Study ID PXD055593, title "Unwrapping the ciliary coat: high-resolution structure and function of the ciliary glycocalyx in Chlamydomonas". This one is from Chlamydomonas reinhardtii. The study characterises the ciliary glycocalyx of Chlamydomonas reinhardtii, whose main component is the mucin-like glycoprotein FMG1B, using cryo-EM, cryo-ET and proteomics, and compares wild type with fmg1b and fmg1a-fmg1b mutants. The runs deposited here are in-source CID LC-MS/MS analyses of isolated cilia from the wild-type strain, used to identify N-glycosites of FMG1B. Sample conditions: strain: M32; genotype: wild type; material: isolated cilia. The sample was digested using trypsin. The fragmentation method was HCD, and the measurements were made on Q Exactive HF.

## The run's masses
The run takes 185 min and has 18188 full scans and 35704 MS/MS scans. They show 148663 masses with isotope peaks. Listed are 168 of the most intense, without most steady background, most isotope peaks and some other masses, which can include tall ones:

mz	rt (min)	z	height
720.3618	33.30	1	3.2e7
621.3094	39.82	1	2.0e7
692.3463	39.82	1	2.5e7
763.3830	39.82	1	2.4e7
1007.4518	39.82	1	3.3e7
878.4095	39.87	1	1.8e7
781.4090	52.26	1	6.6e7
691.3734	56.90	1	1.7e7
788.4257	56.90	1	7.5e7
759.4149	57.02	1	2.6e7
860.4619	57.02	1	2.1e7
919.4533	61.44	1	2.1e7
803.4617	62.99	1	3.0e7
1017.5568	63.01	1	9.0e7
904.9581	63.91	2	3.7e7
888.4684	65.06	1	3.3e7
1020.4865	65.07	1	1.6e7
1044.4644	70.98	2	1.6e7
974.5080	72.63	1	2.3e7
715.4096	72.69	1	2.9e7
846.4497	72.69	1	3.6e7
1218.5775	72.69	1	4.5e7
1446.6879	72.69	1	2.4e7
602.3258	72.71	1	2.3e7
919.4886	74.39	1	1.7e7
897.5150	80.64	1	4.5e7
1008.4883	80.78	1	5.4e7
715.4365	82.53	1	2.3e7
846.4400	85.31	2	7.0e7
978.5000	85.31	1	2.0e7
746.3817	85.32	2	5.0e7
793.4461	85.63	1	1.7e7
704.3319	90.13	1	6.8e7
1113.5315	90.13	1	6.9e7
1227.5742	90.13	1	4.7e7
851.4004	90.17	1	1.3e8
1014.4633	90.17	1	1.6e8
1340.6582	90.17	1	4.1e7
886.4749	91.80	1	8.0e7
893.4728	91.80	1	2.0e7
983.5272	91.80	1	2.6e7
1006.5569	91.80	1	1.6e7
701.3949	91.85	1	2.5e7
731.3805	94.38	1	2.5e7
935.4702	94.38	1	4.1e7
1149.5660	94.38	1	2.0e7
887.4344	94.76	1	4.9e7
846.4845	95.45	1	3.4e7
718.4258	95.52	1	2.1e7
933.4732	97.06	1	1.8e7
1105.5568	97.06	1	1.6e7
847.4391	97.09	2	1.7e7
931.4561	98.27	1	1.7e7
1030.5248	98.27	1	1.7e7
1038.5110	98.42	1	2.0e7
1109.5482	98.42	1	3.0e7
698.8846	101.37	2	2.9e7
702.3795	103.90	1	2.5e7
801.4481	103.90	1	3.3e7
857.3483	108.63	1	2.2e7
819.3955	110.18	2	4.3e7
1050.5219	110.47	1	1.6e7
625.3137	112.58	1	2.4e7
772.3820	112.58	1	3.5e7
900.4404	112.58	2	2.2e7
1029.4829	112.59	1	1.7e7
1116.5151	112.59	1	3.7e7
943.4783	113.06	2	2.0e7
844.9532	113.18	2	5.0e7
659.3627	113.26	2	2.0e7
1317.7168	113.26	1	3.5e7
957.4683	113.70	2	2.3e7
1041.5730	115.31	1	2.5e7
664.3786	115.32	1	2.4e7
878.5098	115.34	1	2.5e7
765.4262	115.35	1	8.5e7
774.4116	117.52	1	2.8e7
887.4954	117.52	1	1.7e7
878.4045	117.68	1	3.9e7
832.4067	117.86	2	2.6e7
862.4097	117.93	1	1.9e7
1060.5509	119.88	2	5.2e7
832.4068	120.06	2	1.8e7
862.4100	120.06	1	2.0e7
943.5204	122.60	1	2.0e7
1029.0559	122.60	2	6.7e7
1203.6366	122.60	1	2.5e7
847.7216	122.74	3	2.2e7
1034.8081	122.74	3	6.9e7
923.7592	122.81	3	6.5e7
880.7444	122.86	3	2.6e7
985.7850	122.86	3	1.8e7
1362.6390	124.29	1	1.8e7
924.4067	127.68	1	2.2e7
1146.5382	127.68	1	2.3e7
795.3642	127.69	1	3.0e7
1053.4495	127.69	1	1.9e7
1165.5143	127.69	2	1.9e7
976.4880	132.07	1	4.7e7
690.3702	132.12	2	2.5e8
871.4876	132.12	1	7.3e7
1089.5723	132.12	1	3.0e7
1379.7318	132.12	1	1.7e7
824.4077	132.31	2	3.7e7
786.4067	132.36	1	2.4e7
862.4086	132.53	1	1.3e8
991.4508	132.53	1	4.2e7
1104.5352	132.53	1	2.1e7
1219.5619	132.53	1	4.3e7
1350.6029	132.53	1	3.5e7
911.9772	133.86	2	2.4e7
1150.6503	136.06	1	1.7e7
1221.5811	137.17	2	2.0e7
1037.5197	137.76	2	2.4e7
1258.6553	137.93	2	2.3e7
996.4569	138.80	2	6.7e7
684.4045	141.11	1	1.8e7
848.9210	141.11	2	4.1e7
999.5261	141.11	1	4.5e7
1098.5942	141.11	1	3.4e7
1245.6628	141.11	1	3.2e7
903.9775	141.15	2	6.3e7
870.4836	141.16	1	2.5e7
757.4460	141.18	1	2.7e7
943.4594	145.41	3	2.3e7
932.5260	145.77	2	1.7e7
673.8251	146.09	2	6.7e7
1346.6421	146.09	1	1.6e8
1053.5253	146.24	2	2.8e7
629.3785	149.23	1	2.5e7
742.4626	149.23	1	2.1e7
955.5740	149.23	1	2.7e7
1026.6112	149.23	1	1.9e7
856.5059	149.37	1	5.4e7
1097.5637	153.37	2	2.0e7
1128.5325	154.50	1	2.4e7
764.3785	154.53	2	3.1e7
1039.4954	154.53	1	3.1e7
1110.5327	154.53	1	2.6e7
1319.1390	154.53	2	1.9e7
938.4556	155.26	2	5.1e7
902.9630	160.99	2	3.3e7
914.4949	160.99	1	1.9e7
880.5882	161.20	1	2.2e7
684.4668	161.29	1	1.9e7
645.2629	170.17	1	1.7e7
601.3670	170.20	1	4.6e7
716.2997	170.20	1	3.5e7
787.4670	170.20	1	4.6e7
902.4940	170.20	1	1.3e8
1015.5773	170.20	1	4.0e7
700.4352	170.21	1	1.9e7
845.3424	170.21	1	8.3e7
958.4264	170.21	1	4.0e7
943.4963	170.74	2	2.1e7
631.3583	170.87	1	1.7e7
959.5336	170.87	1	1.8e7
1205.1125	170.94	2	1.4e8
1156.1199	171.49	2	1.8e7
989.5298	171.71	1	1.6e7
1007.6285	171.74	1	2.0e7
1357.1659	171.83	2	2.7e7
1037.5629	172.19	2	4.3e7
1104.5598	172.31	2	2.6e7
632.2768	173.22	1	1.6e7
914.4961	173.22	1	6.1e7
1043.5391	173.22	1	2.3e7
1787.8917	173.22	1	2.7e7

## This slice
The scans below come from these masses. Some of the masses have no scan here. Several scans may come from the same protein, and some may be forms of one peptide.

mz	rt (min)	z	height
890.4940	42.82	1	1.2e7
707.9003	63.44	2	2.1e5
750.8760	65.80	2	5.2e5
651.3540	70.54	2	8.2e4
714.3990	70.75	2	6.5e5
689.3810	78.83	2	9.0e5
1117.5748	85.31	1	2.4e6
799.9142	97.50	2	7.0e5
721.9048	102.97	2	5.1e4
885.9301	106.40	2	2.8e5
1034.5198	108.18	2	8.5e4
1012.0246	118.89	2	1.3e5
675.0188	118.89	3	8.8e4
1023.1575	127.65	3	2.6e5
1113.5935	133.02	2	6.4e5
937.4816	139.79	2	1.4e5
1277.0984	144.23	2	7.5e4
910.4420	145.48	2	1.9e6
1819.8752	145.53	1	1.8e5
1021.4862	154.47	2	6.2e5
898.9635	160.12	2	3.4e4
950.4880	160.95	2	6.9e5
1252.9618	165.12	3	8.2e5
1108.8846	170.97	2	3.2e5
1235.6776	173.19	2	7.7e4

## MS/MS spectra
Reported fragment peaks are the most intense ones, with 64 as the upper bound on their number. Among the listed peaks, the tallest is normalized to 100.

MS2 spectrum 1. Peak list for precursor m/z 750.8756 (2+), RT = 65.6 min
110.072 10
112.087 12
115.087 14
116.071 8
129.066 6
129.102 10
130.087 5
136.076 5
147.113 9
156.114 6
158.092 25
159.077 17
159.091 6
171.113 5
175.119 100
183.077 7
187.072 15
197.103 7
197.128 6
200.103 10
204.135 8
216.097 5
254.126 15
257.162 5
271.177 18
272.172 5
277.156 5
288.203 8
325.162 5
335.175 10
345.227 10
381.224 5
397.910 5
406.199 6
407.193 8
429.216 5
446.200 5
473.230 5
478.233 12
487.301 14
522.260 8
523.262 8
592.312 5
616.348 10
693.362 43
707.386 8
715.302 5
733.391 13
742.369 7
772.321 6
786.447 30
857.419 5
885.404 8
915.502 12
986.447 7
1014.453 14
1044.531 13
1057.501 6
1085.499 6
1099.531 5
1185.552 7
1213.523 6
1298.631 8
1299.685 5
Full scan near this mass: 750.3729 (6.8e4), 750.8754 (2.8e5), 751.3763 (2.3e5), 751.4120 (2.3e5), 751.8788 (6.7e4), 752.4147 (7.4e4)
Fragment ions: y1 at 175.12; y2 at 288.20; y4 at 487.30; y5 at 616.35; y7 at 786.45; y8 at 915.50; y9 at 1044.53; y13++ at 693.36; b2 at 187.07; b7 at 715.30; b8 at 772.32; b9 at 885.40; b10 at 1014.45; b11 at 1085.50; b12 at 1213.52; y1-NH3 at 158.09; y2-NH3 at 271.18; y10-NH3++ at 592.31; a2 at 159.08; a3 at 216.10; a12 at 1185.55; precursor-NH3++ at 742.37; int(AG) at 129.07; int(GL) at 171.11; int(AQ) at 200.10; Imm-R-NH3 at 112.09
Ranked matches:
1) DAGGREEGLEAQLR	0.99

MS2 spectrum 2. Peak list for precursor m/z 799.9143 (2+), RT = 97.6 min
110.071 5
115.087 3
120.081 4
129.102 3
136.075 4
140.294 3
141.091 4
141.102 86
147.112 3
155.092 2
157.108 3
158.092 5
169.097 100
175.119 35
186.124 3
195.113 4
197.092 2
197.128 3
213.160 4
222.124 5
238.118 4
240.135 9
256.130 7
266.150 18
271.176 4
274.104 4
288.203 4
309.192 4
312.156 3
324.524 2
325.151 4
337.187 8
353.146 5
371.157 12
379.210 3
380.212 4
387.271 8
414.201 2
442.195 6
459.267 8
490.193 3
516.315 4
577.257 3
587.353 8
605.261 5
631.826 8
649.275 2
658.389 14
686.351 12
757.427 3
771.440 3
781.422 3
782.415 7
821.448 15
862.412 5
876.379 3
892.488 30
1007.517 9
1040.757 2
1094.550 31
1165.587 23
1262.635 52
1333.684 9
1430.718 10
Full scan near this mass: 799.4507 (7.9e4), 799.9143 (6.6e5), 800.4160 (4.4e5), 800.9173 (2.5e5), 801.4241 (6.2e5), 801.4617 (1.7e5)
Fragment ions: y1 at 175.12; y2 at 288.20; y3 at 387.27; y4 at 516.32; y5 at 587.35; y6 at 658.39; y7 at 821.45; y8 at 892.49; y9 at 1007.52; y10 at 1094.55; y11 at 1165.59; y12 at 1262.64; y12++ at 631.83; y13 at 1333.68; y14 at 1430.72; b2 at 169.10; b3 at 266.15; b4 at 337.19; y1-H2O at 157.11; y1-NH3 at 158.09; y2-NH3 at 271.18; a2 at 141.10; a4 at 309.19; int(VI) at 213.16; int(PAS-H2O) at 238.12; int(APA) at 240.14; int(PAS) at 256.13; int(ASD) at 274.10; int(PASD) at 371.16; int(PASDA) at 442.20; Imm-Y at 136.08
Ranked matches:
1) PAPAPASDAYAAEVIR	0.90

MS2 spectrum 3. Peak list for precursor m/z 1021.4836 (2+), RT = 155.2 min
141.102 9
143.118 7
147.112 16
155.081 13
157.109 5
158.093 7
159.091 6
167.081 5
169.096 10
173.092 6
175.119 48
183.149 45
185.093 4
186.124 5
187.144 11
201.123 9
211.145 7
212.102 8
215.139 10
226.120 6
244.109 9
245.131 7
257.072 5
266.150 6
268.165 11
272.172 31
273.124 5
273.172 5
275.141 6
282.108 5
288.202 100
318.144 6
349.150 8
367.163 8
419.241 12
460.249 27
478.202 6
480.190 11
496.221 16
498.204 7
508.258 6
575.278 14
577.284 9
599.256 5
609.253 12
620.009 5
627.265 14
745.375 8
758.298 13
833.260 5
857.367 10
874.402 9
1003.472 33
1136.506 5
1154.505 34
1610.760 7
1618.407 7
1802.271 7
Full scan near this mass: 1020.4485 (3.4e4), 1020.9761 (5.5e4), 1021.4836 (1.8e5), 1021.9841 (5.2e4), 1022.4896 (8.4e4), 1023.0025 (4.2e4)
Fragment ions: y1 at 175.12; y2 at 288.20; y4 at 460.25; y5 at 575.28; y10 at 1154.51; b3 at 318.14; y1-H2O at 157.11; y1-NH3 at 158.09; y10-H2O at 1136.51; int(GPI) at 268.17; Imm-W at 159.09
Ranked matches:
1) YGPIGWNVPYGFDDGDLR as its M+1 isotope	0.85

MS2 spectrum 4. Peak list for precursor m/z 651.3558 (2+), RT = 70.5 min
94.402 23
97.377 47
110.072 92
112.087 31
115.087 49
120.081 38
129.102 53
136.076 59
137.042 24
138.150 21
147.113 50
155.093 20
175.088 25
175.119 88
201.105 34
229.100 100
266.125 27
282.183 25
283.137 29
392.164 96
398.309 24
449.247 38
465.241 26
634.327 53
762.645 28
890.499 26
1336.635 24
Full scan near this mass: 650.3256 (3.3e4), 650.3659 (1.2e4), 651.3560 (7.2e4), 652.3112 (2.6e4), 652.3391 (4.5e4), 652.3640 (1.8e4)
Fragment ions: none made
Ranked matches: no peptide assigned

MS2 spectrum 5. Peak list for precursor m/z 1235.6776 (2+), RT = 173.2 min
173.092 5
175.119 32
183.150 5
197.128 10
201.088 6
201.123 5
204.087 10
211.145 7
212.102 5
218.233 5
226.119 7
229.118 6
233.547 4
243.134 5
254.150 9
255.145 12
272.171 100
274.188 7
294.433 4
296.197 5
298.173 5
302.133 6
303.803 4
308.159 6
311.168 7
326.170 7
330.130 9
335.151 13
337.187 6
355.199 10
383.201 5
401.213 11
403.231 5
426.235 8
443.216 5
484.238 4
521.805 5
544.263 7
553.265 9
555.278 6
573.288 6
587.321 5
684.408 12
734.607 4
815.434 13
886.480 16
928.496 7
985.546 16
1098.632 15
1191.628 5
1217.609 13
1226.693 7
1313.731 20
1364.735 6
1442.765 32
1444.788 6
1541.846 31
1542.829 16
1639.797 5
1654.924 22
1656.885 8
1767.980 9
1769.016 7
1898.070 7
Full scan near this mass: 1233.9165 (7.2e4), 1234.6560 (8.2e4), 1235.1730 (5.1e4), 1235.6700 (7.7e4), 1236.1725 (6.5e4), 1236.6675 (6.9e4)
Fragment ions: y1 at 175.12; y2 at 272.17; y3 at 401.21; y6 at 684.41; y7 at 815.43; y8 at 886.48; y9 at 985.55; y10 at 1098.63; y11 at 1226.69; y12 at 1313.73; y13 at 1442.77; y14 at 1541.85; y15 at 1654.92; y16 at 1767.98; b6 at 573.29; b9 at 928.50; y2-NH3 at 255.15; y3-H2O at 383.20; b3-H2O at 254.15; b4-H2O at 355.20; b5-H2O at 426.24; b6-H2O at 555.28; int(TA) at 173.09; int(AE) at 201.09; int(SL) at 201.12; int(VE) at 229.12; int(EL) at 243.13; int(TAE) at 302.13; int(AEE) at 330.13; int(AEEL) at 443.22
Ranked matches:
1) ASLTAEELLVESQLVAMGLLEPR as its M+1 isotope	0.99

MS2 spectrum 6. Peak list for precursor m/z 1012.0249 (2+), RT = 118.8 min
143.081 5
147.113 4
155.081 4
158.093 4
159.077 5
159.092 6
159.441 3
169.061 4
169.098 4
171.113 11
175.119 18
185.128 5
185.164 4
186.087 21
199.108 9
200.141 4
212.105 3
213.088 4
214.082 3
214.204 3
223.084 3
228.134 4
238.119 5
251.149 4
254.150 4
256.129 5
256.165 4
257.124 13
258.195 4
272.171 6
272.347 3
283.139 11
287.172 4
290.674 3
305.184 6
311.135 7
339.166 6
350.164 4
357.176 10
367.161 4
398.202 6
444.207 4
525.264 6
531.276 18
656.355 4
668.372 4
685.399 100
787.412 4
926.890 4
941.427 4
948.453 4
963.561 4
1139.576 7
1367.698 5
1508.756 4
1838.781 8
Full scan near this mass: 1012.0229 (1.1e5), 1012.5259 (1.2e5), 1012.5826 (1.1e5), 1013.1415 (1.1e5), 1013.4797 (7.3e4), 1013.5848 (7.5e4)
Fragment ions: y1 at 147.11; y3 at 305.18; y5 at 531.28; y11 at 1139.58; b2 at 199.11; b3 at 256.13; b4 at 357.18; b5 at 444.21; b7 at 656.36; y3-H2O at 287.17; b3-H2O at 238.12; b4-H2O at 339.17; b6-H2O at 525.26; a2 at 171.11; a3 at 228.13
Ranked matches:
1) PTGTSVLVEGHLEATPEGTK	0.90

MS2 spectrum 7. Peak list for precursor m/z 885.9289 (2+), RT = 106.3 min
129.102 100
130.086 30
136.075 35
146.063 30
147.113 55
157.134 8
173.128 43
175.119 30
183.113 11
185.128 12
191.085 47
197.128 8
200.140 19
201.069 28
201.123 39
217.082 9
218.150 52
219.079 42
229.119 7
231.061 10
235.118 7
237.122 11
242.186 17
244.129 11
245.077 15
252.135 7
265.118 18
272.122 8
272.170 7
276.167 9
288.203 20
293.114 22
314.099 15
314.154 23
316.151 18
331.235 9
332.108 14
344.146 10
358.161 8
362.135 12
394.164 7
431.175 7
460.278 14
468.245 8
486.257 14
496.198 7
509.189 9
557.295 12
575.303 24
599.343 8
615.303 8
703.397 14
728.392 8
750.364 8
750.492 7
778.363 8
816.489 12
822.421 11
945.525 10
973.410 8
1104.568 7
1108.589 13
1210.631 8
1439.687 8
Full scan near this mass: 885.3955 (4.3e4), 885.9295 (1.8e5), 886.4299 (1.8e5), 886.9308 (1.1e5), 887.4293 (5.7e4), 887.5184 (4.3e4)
Fragment ions: y1 at 147.11; y2 at 218.15; y3 at 331.24; y4 at 460.28; y5 at 575.30; y6 at 703.40; y7 at 816.49; y8 at 945.53; y9 at 1108.59; y12 at 1439.69; b2 at 219.08; y1-H2O at 129.10; y1-NH3 at 130.09; y2-H2O at 200.14; y2-NH3 at 201.12; y5-H2O at 557.30; b2-H2O at 201.07; b3-H2O at 314.15; a2 at 191.09; int(IA-CO) at 157.13; int(IA) at 185.13; int(DT) at 217.08; int(LD) at 229.12; int(DD) at 231.06; int(TY-CO) at 237.12; int(LK) at 242.19; int(KD) at 244.13; int(DE) at 245.08; int(TY) at 265.12; int(YE) at 293.11; int(DDT-H2O) at 314.10; int(SLD) at 316.15; int(DDT) at 332.11; int(LDD) at 344.15; int(DEI) at 358.16; int(TYE) at 394.16; int(SLDD) at 431.18; int(ELKD) at 486.26; int(DTYE) at 509.19; Imm-Y at 136.08
Ranked matches:
1) MSLDDTYELKDEIAK	0.99

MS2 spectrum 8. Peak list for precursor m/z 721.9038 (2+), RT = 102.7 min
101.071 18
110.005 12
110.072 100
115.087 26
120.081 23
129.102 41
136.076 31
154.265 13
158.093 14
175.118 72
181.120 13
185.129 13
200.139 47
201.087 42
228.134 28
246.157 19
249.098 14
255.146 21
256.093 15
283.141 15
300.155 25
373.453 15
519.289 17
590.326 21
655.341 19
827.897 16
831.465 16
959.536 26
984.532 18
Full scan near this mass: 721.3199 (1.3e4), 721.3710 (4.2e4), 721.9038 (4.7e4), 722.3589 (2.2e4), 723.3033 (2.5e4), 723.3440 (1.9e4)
Fragment ions: y1 at 175.12; y2 at 246.16; y5 at 519.29; y6 at 590.33; y8 at 831.47; y9 at 959.54; b2 at 201.09; b3 at 300.16; y1-NH3 at 158.09; Imm-Q at 101.07
Ranked matches:
1) AEVALQQLAVSSAR	0.99

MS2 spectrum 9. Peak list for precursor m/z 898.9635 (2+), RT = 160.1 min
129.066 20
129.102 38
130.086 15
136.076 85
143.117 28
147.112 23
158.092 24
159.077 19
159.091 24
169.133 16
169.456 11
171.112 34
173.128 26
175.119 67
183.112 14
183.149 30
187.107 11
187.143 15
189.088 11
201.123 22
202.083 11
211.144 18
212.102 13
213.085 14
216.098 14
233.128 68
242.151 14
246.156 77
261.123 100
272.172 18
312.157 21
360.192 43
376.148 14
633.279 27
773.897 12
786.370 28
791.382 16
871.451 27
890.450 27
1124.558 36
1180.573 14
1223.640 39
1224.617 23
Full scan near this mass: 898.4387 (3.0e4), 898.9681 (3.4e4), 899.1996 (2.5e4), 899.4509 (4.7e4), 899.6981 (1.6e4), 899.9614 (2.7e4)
Fragment ions: y1 at 175.12; y2 at 246.16; y7 at 791.38; y8 at 890.45; y10 at 1124.56; y11 at 1223.64; b3 at 312.16; y1-NH3 at 158.09; a2 at 187.11; int(PYV) at 360.19; int(DPY) at 376.15; Imm-Y at 136.08
Ranked matches:
1) VDPYVVAYVTSLEDAR	0.90

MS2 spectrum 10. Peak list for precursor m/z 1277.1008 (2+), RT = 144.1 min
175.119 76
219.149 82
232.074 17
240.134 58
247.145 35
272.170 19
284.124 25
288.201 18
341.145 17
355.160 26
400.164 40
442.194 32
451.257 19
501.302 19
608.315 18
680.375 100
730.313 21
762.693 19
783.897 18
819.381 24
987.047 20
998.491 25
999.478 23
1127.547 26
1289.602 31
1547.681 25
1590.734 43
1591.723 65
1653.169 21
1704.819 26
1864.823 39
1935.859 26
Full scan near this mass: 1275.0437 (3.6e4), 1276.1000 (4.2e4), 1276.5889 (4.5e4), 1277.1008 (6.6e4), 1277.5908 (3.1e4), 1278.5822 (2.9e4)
Fragment ions: y1 at 175.12; y2 at 288.20; y3 at 451.26; y5 at 680.38; y10 at 1289.60; y13 at 1590.73; b2 at 247.15; a2 at 219.15; int(PAA) at 240.13; int(DPA) at 284.12; int(DPAA) at 355.16; int(PAAC[Carbamidomethyl]) at 400.16
Ranked matches:
1) FVSDPAAC[Carbamidomethyl]ITEAYETTDTQYLR as its M+2 isotope	0.80
2) FVSDPAAC[Carbamidomethyl]ITEAYETTDTQ[Deamidated]YLR as its M+1 isotope	0.10

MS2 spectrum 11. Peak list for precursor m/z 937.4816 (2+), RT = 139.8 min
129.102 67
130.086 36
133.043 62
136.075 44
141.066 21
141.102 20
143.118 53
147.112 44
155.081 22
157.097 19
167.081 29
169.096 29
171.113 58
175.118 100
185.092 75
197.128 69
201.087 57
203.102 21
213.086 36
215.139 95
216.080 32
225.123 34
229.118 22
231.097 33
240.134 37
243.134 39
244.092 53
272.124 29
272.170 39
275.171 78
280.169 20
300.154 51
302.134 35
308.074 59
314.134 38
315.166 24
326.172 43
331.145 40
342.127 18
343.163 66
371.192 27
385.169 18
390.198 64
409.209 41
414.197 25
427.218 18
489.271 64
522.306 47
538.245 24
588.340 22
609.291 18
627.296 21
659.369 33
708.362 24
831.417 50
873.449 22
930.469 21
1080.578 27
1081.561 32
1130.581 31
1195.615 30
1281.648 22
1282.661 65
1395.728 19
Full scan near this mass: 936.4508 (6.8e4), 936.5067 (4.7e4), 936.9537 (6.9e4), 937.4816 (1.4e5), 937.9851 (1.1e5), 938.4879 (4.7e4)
Fragment ions: y1 at 147.11; y3 at 275.17; y4 at 390.20; y5 at 489.27; y6 at 588.34; y7 at 659.37; y9 at 831.42; y12 at 1130.58; b2 at 243.13; y1-H2O at 129.10; y1-NH3 at 130.09; y14-H2O at 1282.66; b2-H2O at 225.12; b3-H2O at 326.17; b4-H2O at 427.22; b6-H2O at 627.30; a2 at 215.14; int(GDA) at 244.09; int(VGD) at 272.12; int(EAV) at 300.15; int(TEA) at 302.13; int(AVGD) at 343.16; int(AVEA) at 371.19
Ranked matches:
1) ELTTEAVEAVGDAVVDGAK	0.99

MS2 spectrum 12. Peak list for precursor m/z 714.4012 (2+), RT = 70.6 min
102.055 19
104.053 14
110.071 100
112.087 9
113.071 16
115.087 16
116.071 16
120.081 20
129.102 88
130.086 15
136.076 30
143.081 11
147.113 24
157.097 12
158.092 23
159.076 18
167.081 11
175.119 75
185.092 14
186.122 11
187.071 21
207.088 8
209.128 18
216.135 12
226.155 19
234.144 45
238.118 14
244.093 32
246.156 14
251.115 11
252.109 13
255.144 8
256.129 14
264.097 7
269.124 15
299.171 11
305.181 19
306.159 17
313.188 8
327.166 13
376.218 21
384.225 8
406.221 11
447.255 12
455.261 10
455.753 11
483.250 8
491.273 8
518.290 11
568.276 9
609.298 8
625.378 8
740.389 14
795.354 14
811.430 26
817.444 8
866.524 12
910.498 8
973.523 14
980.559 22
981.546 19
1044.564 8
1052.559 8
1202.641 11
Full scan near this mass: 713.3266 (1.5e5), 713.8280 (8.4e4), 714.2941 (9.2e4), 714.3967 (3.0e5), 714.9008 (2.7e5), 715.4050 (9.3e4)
Fragment ions: y1 at 147.11; y2 at 234.14; y3 at 305.18; y4 at 376.22; y5 at 447.26; y6 at 518.29; y9 at 817.44; y11 at 973.52; y12 at 1044.56; y14 at 1202.64; b2 at 226.16; b3 at 313.19; b4 at 384.23; b5 at 455.26; b8 at 740.39; b9 at 811.43; b9++ at 406.22; b10 at 910.50; b10++ at 455.75; b11 at 981.55; b11++ at 491.27; b12 at 1052.56; y1-H2O at 129.10; y1-NH3 at 130.09; y2-H2O at 216.14; b2-NH3 at 209.13; int(PSA-H2O) at 238.12; int(PSA) at 256.13; int(AAGV) at 299.17; int(PSAA) at 327.17; Imm-E at 102.06
Ranked matches:
1) KPSAAGVEAVAAAASK	0.99

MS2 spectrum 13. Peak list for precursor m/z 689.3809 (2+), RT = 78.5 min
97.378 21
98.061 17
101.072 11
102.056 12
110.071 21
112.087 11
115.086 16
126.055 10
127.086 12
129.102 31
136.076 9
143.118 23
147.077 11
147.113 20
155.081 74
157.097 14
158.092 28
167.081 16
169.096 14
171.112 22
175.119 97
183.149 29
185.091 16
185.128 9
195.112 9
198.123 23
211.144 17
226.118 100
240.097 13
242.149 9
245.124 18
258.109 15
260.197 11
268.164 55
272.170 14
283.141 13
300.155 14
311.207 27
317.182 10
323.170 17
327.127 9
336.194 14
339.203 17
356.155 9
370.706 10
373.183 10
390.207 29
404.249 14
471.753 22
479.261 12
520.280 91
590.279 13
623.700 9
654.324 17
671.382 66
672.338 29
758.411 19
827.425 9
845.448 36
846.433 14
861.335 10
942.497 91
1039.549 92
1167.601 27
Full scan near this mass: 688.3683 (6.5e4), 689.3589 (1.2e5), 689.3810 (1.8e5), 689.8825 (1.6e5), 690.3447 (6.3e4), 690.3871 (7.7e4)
Fragment ions: y1 at 175.12; y7 at 671.38; y7++ at 336.19; y8 at 758.41; y9 at 845.45; y10 at 942.50; y10++ at 471.75; y11 at 1039.55; y11++ at 520.28; y13 at 1167.60; b2 at 211.14; b3 at 268.16; b4 at 339.20; y1-NH3 at 158.09; y8-H2O++ at 370.71; y9-H2O at 827.43; a2 at 183.15; a4 at 311.21; int(PG-CO) at 127.09; int(PG) at 155.08; int(PS-CO) at 157.10; int(PS-H2O) at 167.08; int(AP) at 169.10; int(PS) at 185.09; int(AL) at 185.13; int(PP) at 195.11; int(PGA) at 226.12; int(GAL) at 242.15; int(PGGA) at 283.14; int(PGAP) at 323.17; Imm-R-NH3 at 112.09
Ranked matches:
1) LPGAPPSSPGGALTR	0.99

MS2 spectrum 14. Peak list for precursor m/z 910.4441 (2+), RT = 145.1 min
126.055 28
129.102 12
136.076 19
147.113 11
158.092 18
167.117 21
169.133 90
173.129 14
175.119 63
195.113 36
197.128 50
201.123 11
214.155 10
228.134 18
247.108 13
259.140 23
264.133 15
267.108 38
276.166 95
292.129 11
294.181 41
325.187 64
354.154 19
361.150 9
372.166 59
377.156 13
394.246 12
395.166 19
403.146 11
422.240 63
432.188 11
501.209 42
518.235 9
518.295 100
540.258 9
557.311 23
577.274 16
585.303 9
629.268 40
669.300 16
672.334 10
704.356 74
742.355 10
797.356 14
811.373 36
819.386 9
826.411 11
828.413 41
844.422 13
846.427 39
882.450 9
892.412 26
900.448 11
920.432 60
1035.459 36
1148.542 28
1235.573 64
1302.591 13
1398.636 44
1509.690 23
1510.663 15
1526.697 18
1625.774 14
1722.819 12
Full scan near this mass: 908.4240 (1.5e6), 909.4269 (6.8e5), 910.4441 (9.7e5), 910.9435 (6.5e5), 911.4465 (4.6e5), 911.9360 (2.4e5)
Fragment ions: y1 at 175.12; y2 at 276.17; y4 at 518.30; y6 at 704.36; y7 at 819.39; y8 at 920.43; y9 at 1035.46; y9++ at 518.24; y10 at 1148.54; y11 at 1235.57; y12 at 1398.64; y13 at 1526.70; y14 at 1625.77; y15 at 1722.82; b2 at 195.11; b3 at 294.18; b4 at 422.24; b5 at 585.30; b6 at 672.33; b8 at 900.45; b12 at 1302.59; y1-NH3 at 158.09; y2-NH3 at 259.14; a2 at 167.12; a4 at 394.25; a5 at 557.31; int(PV-CO) at 169.13; int(SI-CO) at 173.13; int(PV) at 197.13; int(SI) at 201.12; int(VQ) at 228.13; int(QY-CO) at 264.13; int(QY) at 292.13; int(PVQ) at 325.19; int(DTDA) at 403.15; Imm-Y at 136.08
Ranked matches:
1) PPVQYSIDTDADLETR	0.99

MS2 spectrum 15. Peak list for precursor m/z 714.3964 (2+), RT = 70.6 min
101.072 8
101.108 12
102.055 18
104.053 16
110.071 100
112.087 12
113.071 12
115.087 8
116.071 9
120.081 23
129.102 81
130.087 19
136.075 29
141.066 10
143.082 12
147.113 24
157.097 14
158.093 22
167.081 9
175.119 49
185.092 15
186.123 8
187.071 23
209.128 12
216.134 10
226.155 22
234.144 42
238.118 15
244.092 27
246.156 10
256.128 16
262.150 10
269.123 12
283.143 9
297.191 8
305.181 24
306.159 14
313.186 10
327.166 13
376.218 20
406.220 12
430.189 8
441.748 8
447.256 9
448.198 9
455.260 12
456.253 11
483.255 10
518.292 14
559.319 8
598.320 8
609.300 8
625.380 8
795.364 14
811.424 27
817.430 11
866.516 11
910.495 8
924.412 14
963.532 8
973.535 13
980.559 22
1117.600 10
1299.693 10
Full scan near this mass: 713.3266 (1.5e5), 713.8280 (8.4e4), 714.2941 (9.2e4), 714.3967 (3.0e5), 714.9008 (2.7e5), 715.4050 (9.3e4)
The same precursor as scan 12 and at about the same time. Shared peaks include scan 12's y1, y2, y3, y4, y5, y6, y9 and y11.
Fragment ions: y1 at 147.11; y2 at 234.14; y3 at 305.18; y4 at 376.22; y5 at 447.26; y6 at 518.29; y9 at 817.43; y11 at 973.54; y15 at 1299.69; b2 at 226.16; b3 at 313.19; b5 at 455.26; b9 at 811.42; b9++ at 406.22; b10 at 910.50; y1-H2O at 129.10; y1-NH3 at 130.09; y2-H2O at 216.13; b2-NH3 at 209.13; b11-H2O at 963.53; a1 at 101.11; int(PSA-H2O) at 238.12; int(PSA) at 256.13; int(PSAA) at 327.17; int(PSAAGV) at 483.26; Imm-E at 102.06
Ranked matches:
1) KPSAAGVEAVAAAASK	0.99

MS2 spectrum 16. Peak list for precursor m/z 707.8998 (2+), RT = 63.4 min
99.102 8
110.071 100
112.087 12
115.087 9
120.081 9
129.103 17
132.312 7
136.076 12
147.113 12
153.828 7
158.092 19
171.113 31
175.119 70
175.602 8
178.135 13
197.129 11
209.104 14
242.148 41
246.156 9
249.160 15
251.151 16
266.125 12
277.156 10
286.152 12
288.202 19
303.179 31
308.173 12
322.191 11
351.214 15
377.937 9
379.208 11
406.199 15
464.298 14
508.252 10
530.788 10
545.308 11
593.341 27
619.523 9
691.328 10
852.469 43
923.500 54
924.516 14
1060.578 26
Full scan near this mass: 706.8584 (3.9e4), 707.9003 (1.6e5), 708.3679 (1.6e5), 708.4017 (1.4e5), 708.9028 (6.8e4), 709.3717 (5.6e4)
Fragment ions: y1 at 175.12; y2 at 288.20; y4 at 545.31; y7 at 852.47; y8 at 923.50; y9 at 1060.58; y9++ at 530.79; b2 at 171.11; b3 at 242.15; y1-NH3 at 158.09; int(HA) at 209.10; int(LH) at 251.15; int(HQ) at 266.13; int(GLH) at 308.17; int(LHQ) at 379.21; int(LHQE) at 508.25; Imm-H at 110.07; Imm-R-NH3 at 112.09
Ranked matches:
1) LGALHAGLHQELR	0.99

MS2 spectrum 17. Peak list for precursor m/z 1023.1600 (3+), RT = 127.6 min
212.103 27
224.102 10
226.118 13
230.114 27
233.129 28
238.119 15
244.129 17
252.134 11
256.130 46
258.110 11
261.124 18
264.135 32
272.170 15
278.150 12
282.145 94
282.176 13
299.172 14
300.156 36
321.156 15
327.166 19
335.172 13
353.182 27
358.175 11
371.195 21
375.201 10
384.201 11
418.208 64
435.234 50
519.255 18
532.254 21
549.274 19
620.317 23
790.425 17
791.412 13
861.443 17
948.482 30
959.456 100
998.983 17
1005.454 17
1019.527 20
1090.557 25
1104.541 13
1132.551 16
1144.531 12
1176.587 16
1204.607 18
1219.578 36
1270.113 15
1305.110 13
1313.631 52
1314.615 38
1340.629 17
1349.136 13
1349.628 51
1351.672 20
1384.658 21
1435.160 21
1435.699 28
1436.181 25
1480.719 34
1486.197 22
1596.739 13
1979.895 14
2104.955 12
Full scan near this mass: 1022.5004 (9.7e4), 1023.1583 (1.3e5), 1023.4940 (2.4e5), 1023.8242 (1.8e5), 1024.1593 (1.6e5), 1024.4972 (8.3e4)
Fragment ions: y3 at 435.23; y4 at 549.27; y5 at 620.32; y7 at 790.43; y8 at 861.44; y9 at 948.48; y10 at 1019.53; y11 at 1090.56; y12 at 1204.61; y13 at 1351.67; y14 at 1480.72; y21++ at 1132.55; y23++ at 1219.58; y24++ at 1270.11; y25++ at 1313.63; y26++ at 1349.14; y27++ at 1384.66; y28++ at 1435.16; b3 at 300.16; b4 at 371.20; y2-NH3 at 321.16; y3-NH3 at 418.21; y4-NH3 at 532.25; y25-NH3++ at 1305.11; y26-NH3++ at 1340.63; b3-H2O at 282.15; b4-H2O at 353.18; int(PN) at 212.10; int(TAA-H2O) at 226.12; int(AAS) at 230.11; int(PY-CO) at 233.13; int(TAA) at 244.13; int(PY) at 261.12; int(LAN) at 299.17
Ranked matches:
1) PTTAASTSSGPNPFRDEFNAASAGLANPYR	0.99

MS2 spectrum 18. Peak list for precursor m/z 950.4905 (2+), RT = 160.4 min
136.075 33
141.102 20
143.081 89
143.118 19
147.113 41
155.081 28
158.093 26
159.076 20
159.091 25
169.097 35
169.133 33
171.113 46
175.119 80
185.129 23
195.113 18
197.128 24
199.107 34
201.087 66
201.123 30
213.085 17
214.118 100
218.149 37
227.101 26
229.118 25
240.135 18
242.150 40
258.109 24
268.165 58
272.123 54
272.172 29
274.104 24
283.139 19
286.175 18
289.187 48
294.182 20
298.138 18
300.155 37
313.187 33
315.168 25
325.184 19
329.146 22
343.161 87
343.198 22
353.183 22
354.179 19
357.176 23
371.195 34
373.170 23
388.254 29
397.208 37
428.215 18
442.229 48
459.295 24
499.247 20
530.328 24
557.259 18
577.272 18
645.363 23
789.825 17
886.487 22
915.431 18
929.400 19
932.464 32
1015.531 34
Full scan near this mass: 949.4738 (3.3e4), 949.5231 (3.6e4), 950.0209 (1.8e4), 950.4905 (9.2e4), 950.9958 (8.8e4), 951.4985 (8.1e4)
Fragment ions: y1 at 147.11; y2 at 218.15; y3 at 289.19; y4 at 388.25; y5 at 459.30; y6 at 530.33; y11 at 1015.53; b2 at 143.08; b3 at 214.12; b4 at 343.16; b5 at 442.23; y2-NH3 at 201.12; a4 at 315.17; int(AVA) at 242.15; int(ADA) at 258.11; int(AAE) at 272.12; int(ASD) at 274.10; int(AEV) at 300.16; int(AAVA) at 313.19; int(ADAA) at 329.15; int(AVAD) at 357.18; int(VASD) at 373.17
Ranked matches:
1) AAAEVASDVAEAVADAAVAAK	0.99

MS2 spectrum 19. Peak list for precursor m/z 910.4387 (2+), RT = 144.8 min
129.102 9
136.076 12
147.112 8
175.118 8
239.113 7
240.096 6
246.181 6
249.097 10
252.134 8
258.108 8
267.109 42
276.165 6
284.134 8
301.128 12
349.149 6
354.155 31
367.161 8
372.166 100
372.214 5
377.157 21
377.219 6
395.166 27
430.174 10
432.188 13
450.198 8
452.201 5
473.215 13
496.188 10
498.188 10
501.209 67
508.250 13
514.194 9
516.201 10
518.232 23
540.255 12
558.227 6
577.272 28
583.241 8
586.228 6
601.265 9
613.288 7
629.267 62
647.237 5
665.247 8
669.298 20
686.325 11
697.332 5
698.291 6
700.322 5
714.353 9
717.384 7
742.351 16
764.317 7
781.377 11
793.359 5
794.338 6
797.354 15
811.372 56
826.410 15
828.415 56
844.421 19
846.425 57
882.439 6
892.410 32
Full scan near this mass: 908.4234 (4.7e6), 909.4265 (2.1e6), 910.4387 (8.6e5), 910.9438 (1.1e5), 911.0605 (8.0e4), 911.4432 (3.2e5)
Fragment ions: none made
Ranked matches: not identified

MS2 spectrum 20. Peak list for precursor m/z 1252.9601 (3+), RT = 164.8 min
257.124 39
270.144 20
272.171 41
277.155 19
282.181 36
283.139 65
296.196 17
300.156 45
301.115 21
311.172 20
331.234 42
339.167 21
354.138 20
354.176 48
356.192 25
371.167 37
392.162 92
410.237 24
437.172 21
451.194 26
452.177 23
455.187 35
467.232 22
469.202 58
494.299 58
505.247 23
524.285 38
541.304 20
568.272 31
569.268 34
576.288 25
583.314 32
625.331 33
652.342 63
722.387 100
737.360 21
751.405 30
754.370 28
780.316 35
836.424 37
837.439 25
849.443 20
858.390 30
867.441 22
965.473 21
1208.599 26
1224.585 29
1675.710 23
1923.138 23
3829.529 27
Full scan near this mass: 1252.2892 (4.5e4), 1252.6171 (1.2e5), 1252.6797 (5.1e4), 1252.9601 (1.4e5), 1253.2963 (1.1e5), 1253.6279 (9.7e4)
Fragment ions: y3 at 331.23; y4 at 494.30; y5 at 625.33; y6 at 722.39; y7 at 836.42; y8 at 965.47; b3 at 300.16; b8 at 754.37; b9 at 867.44; b5-H2O at 467.23; b6-H2O at 568.27; b8-NH3 at 737.36; b9-H2O at 849.44; int(ANA) at 257.12; int(TPA) at 270.14; int(PAL) at 282.18; int(PAN) at 283.14; int(NAD) at 301.12; int(PANA) at 354.18; int(LNQ) at 356.19; int(NQQ) at 371.17; int(PMY) at 392.16; int(PANAD) at 469.20; int(PMYL) at 505.25; int(PALNQQ) at 652.34
Ranked matches:
1) IEGANTPALNQQVLSLTPANADVDDLEENPMYLAK as its M+2 isotope	0.65
2) IEGANTPALNQQVLSLTPAN[Deamidated]ADVDDLEENPMYLAK as its M+1 isotope	0.10
3) IEGANTPALN[Deamidated]QQVLSLTPANADVDDLEENPMYLAK as its M+1 isotope	0.05

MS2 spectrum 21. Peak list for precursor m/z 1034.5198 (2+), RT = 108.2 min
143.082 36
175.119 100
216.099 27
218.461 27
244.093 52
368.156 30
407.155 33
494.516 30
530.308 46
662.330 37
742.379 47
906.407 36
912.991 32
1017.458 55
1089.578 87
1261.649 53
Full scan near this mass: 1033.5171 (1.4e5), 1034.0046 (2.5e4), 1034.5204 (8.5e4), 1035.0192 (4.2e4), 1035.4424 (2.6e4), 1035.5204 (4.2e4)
Fragment ions: y1 at 175.12; y5 at 530.31; y7 at 742.38; y10 at 1089.58; y12 at 1261.65; b2 at 143.08
Ranked matches:
1) AAAEANAHAATPHLPDINAGR	0.90

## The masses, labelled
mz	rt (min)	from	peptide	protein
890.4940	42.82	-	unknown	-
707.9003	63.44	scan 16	LGALHAGLHQELR	Cilia- and flagella-associated protein 206 (A0A2K3DUY6)
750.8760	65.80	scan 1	DAGGREEGLEAQLR	Flagellar associated protein (A0A2K3DS96)
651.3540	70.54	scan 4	unknown	-
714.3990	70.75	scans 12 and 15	KPSAAGVEAVAAAASK	Uncharacterized protein (A0A2K3CWR1)
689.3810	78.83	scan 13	LPGAPPSSPGGALTR	Flagellar associated protein (A0A2K3DS96)
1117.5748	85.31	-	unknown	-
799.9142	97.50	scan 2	PAPAPASDAYAAEVIR	-
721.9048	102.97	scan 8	AEVALQQLAVSSAR	Flagellar associated protein (A0A2K3DS96)
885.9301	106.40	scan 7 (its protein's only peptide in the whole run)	MSLDDTYELKDEIAK	Band 7 domain-containing protein (A0A2K3CW89) (rests on one peptide)
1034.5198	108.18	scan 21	AAAEANAHAATPHLPDINAGR	Uncharacterized protein (A0A2K3CWR1)
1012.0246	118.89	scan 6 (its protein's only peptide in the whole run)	PTGTSVLVEGHLEATPEGTK	asparagine--tRNA ligase (A0A2K3DYJ4) (rests on one peptide)
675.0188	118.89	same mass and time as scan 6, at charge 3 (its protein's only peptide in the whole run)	PTGTSVLVEGHLEATPEGTK	asparagine--tRNA ligase (A0A2K3DYJ4) (rests on one peptide)
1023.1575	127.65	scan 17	PTTAASTSSGPNPFRDEFNAASAGLANPYR	Flagellar associated protein (A0A2K3DS96)
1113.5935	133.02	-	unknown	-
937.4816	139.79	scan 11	ELTTEAVEAVGDAVVDGAK	Uncharacterized protein (A0A2K3CYS9)
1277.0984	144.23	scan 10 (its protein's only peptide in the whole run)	FVSDPAAC[Carbamidomethyl]ITEAYETTDTQYLR as its M+2 isotope (uncertain)	protein-serine/threonine phosphatase (A0A2K3D4N8) (rests on one peptide)
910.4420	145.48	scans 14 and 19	PPVQYSIDTDADLETR	Dynein 16 kDa light chain, flagellar outer arm (Q39592)
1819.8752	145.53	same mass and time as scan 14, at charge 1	PPVQYSIDTDADLETR	Dynein 16 kDa light chain, flagellar outer arm (Q39592)
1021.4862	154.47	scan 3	YGPIGWNVPYGFDDGDLR as its M+1 isotope	AAA+ ATPase domain-containing protein (A0A2K3E2Q0)
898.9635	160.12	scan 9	VDPYVVAYVTSLEDAR	Cilia- and flagella-associated protein 206 (A0A2K3DUY6)
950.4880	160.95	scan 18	AAAEVASDVAEAVADAAVAAK	Uncharacterized protein (A0A2K3CYS9)
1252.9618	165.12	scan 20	IEGANTPALNQQVLSLTPANADVDDLEENPMYLAK as its M+2 isotope (uncertain)	Dynein 16 kDa light chain, flagellar outer arm (Q39592)
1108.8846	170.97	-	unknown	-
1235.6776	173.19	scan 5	ASLTAEELLVESQLVAMGLLEPR as its M+1 isotope	Flagellar associated protein (A0A2K3DS96)

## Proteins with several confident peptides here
- Scans 1, 5, 8, 13 and 17: 5 peptides of Flagellar associated protein (CHLRE_05g245701v5, A0A2K3DS96). These scans cover residues 243-265, 524-538, 655-668, 739-752 and 925-954 of its 1326 residues.
- Scans 9 and 16: 2 peptides of Cilia- and flagella-associated protein 206 (CHLRE_04g230340v5, A0A2K3DUY6). These scans cover residues 23-38 and 341-353 of its 691 residues.
- Scans 11 and 18: 2 peptides of Uncharacterized protein (CHLRE_14g632350v5, A0A2K3CYS9). These scans cover residues 143-163 and 179-197 of its 394 residues.
- Scans 12, 15 and 21: 2 peptides of Uncharacterized protein (CHLRE_15g639100v5, A0A2K3CWR1). These scans cover residues 198-218 and 789-804 of its 1070 residues.
- Scans 14 and 20: 2 peptides of Dynein 16 kDa light chain, flagellar outer arm (Q39592). These scans cover residues 6-21 and 99-133 of its 156 residues.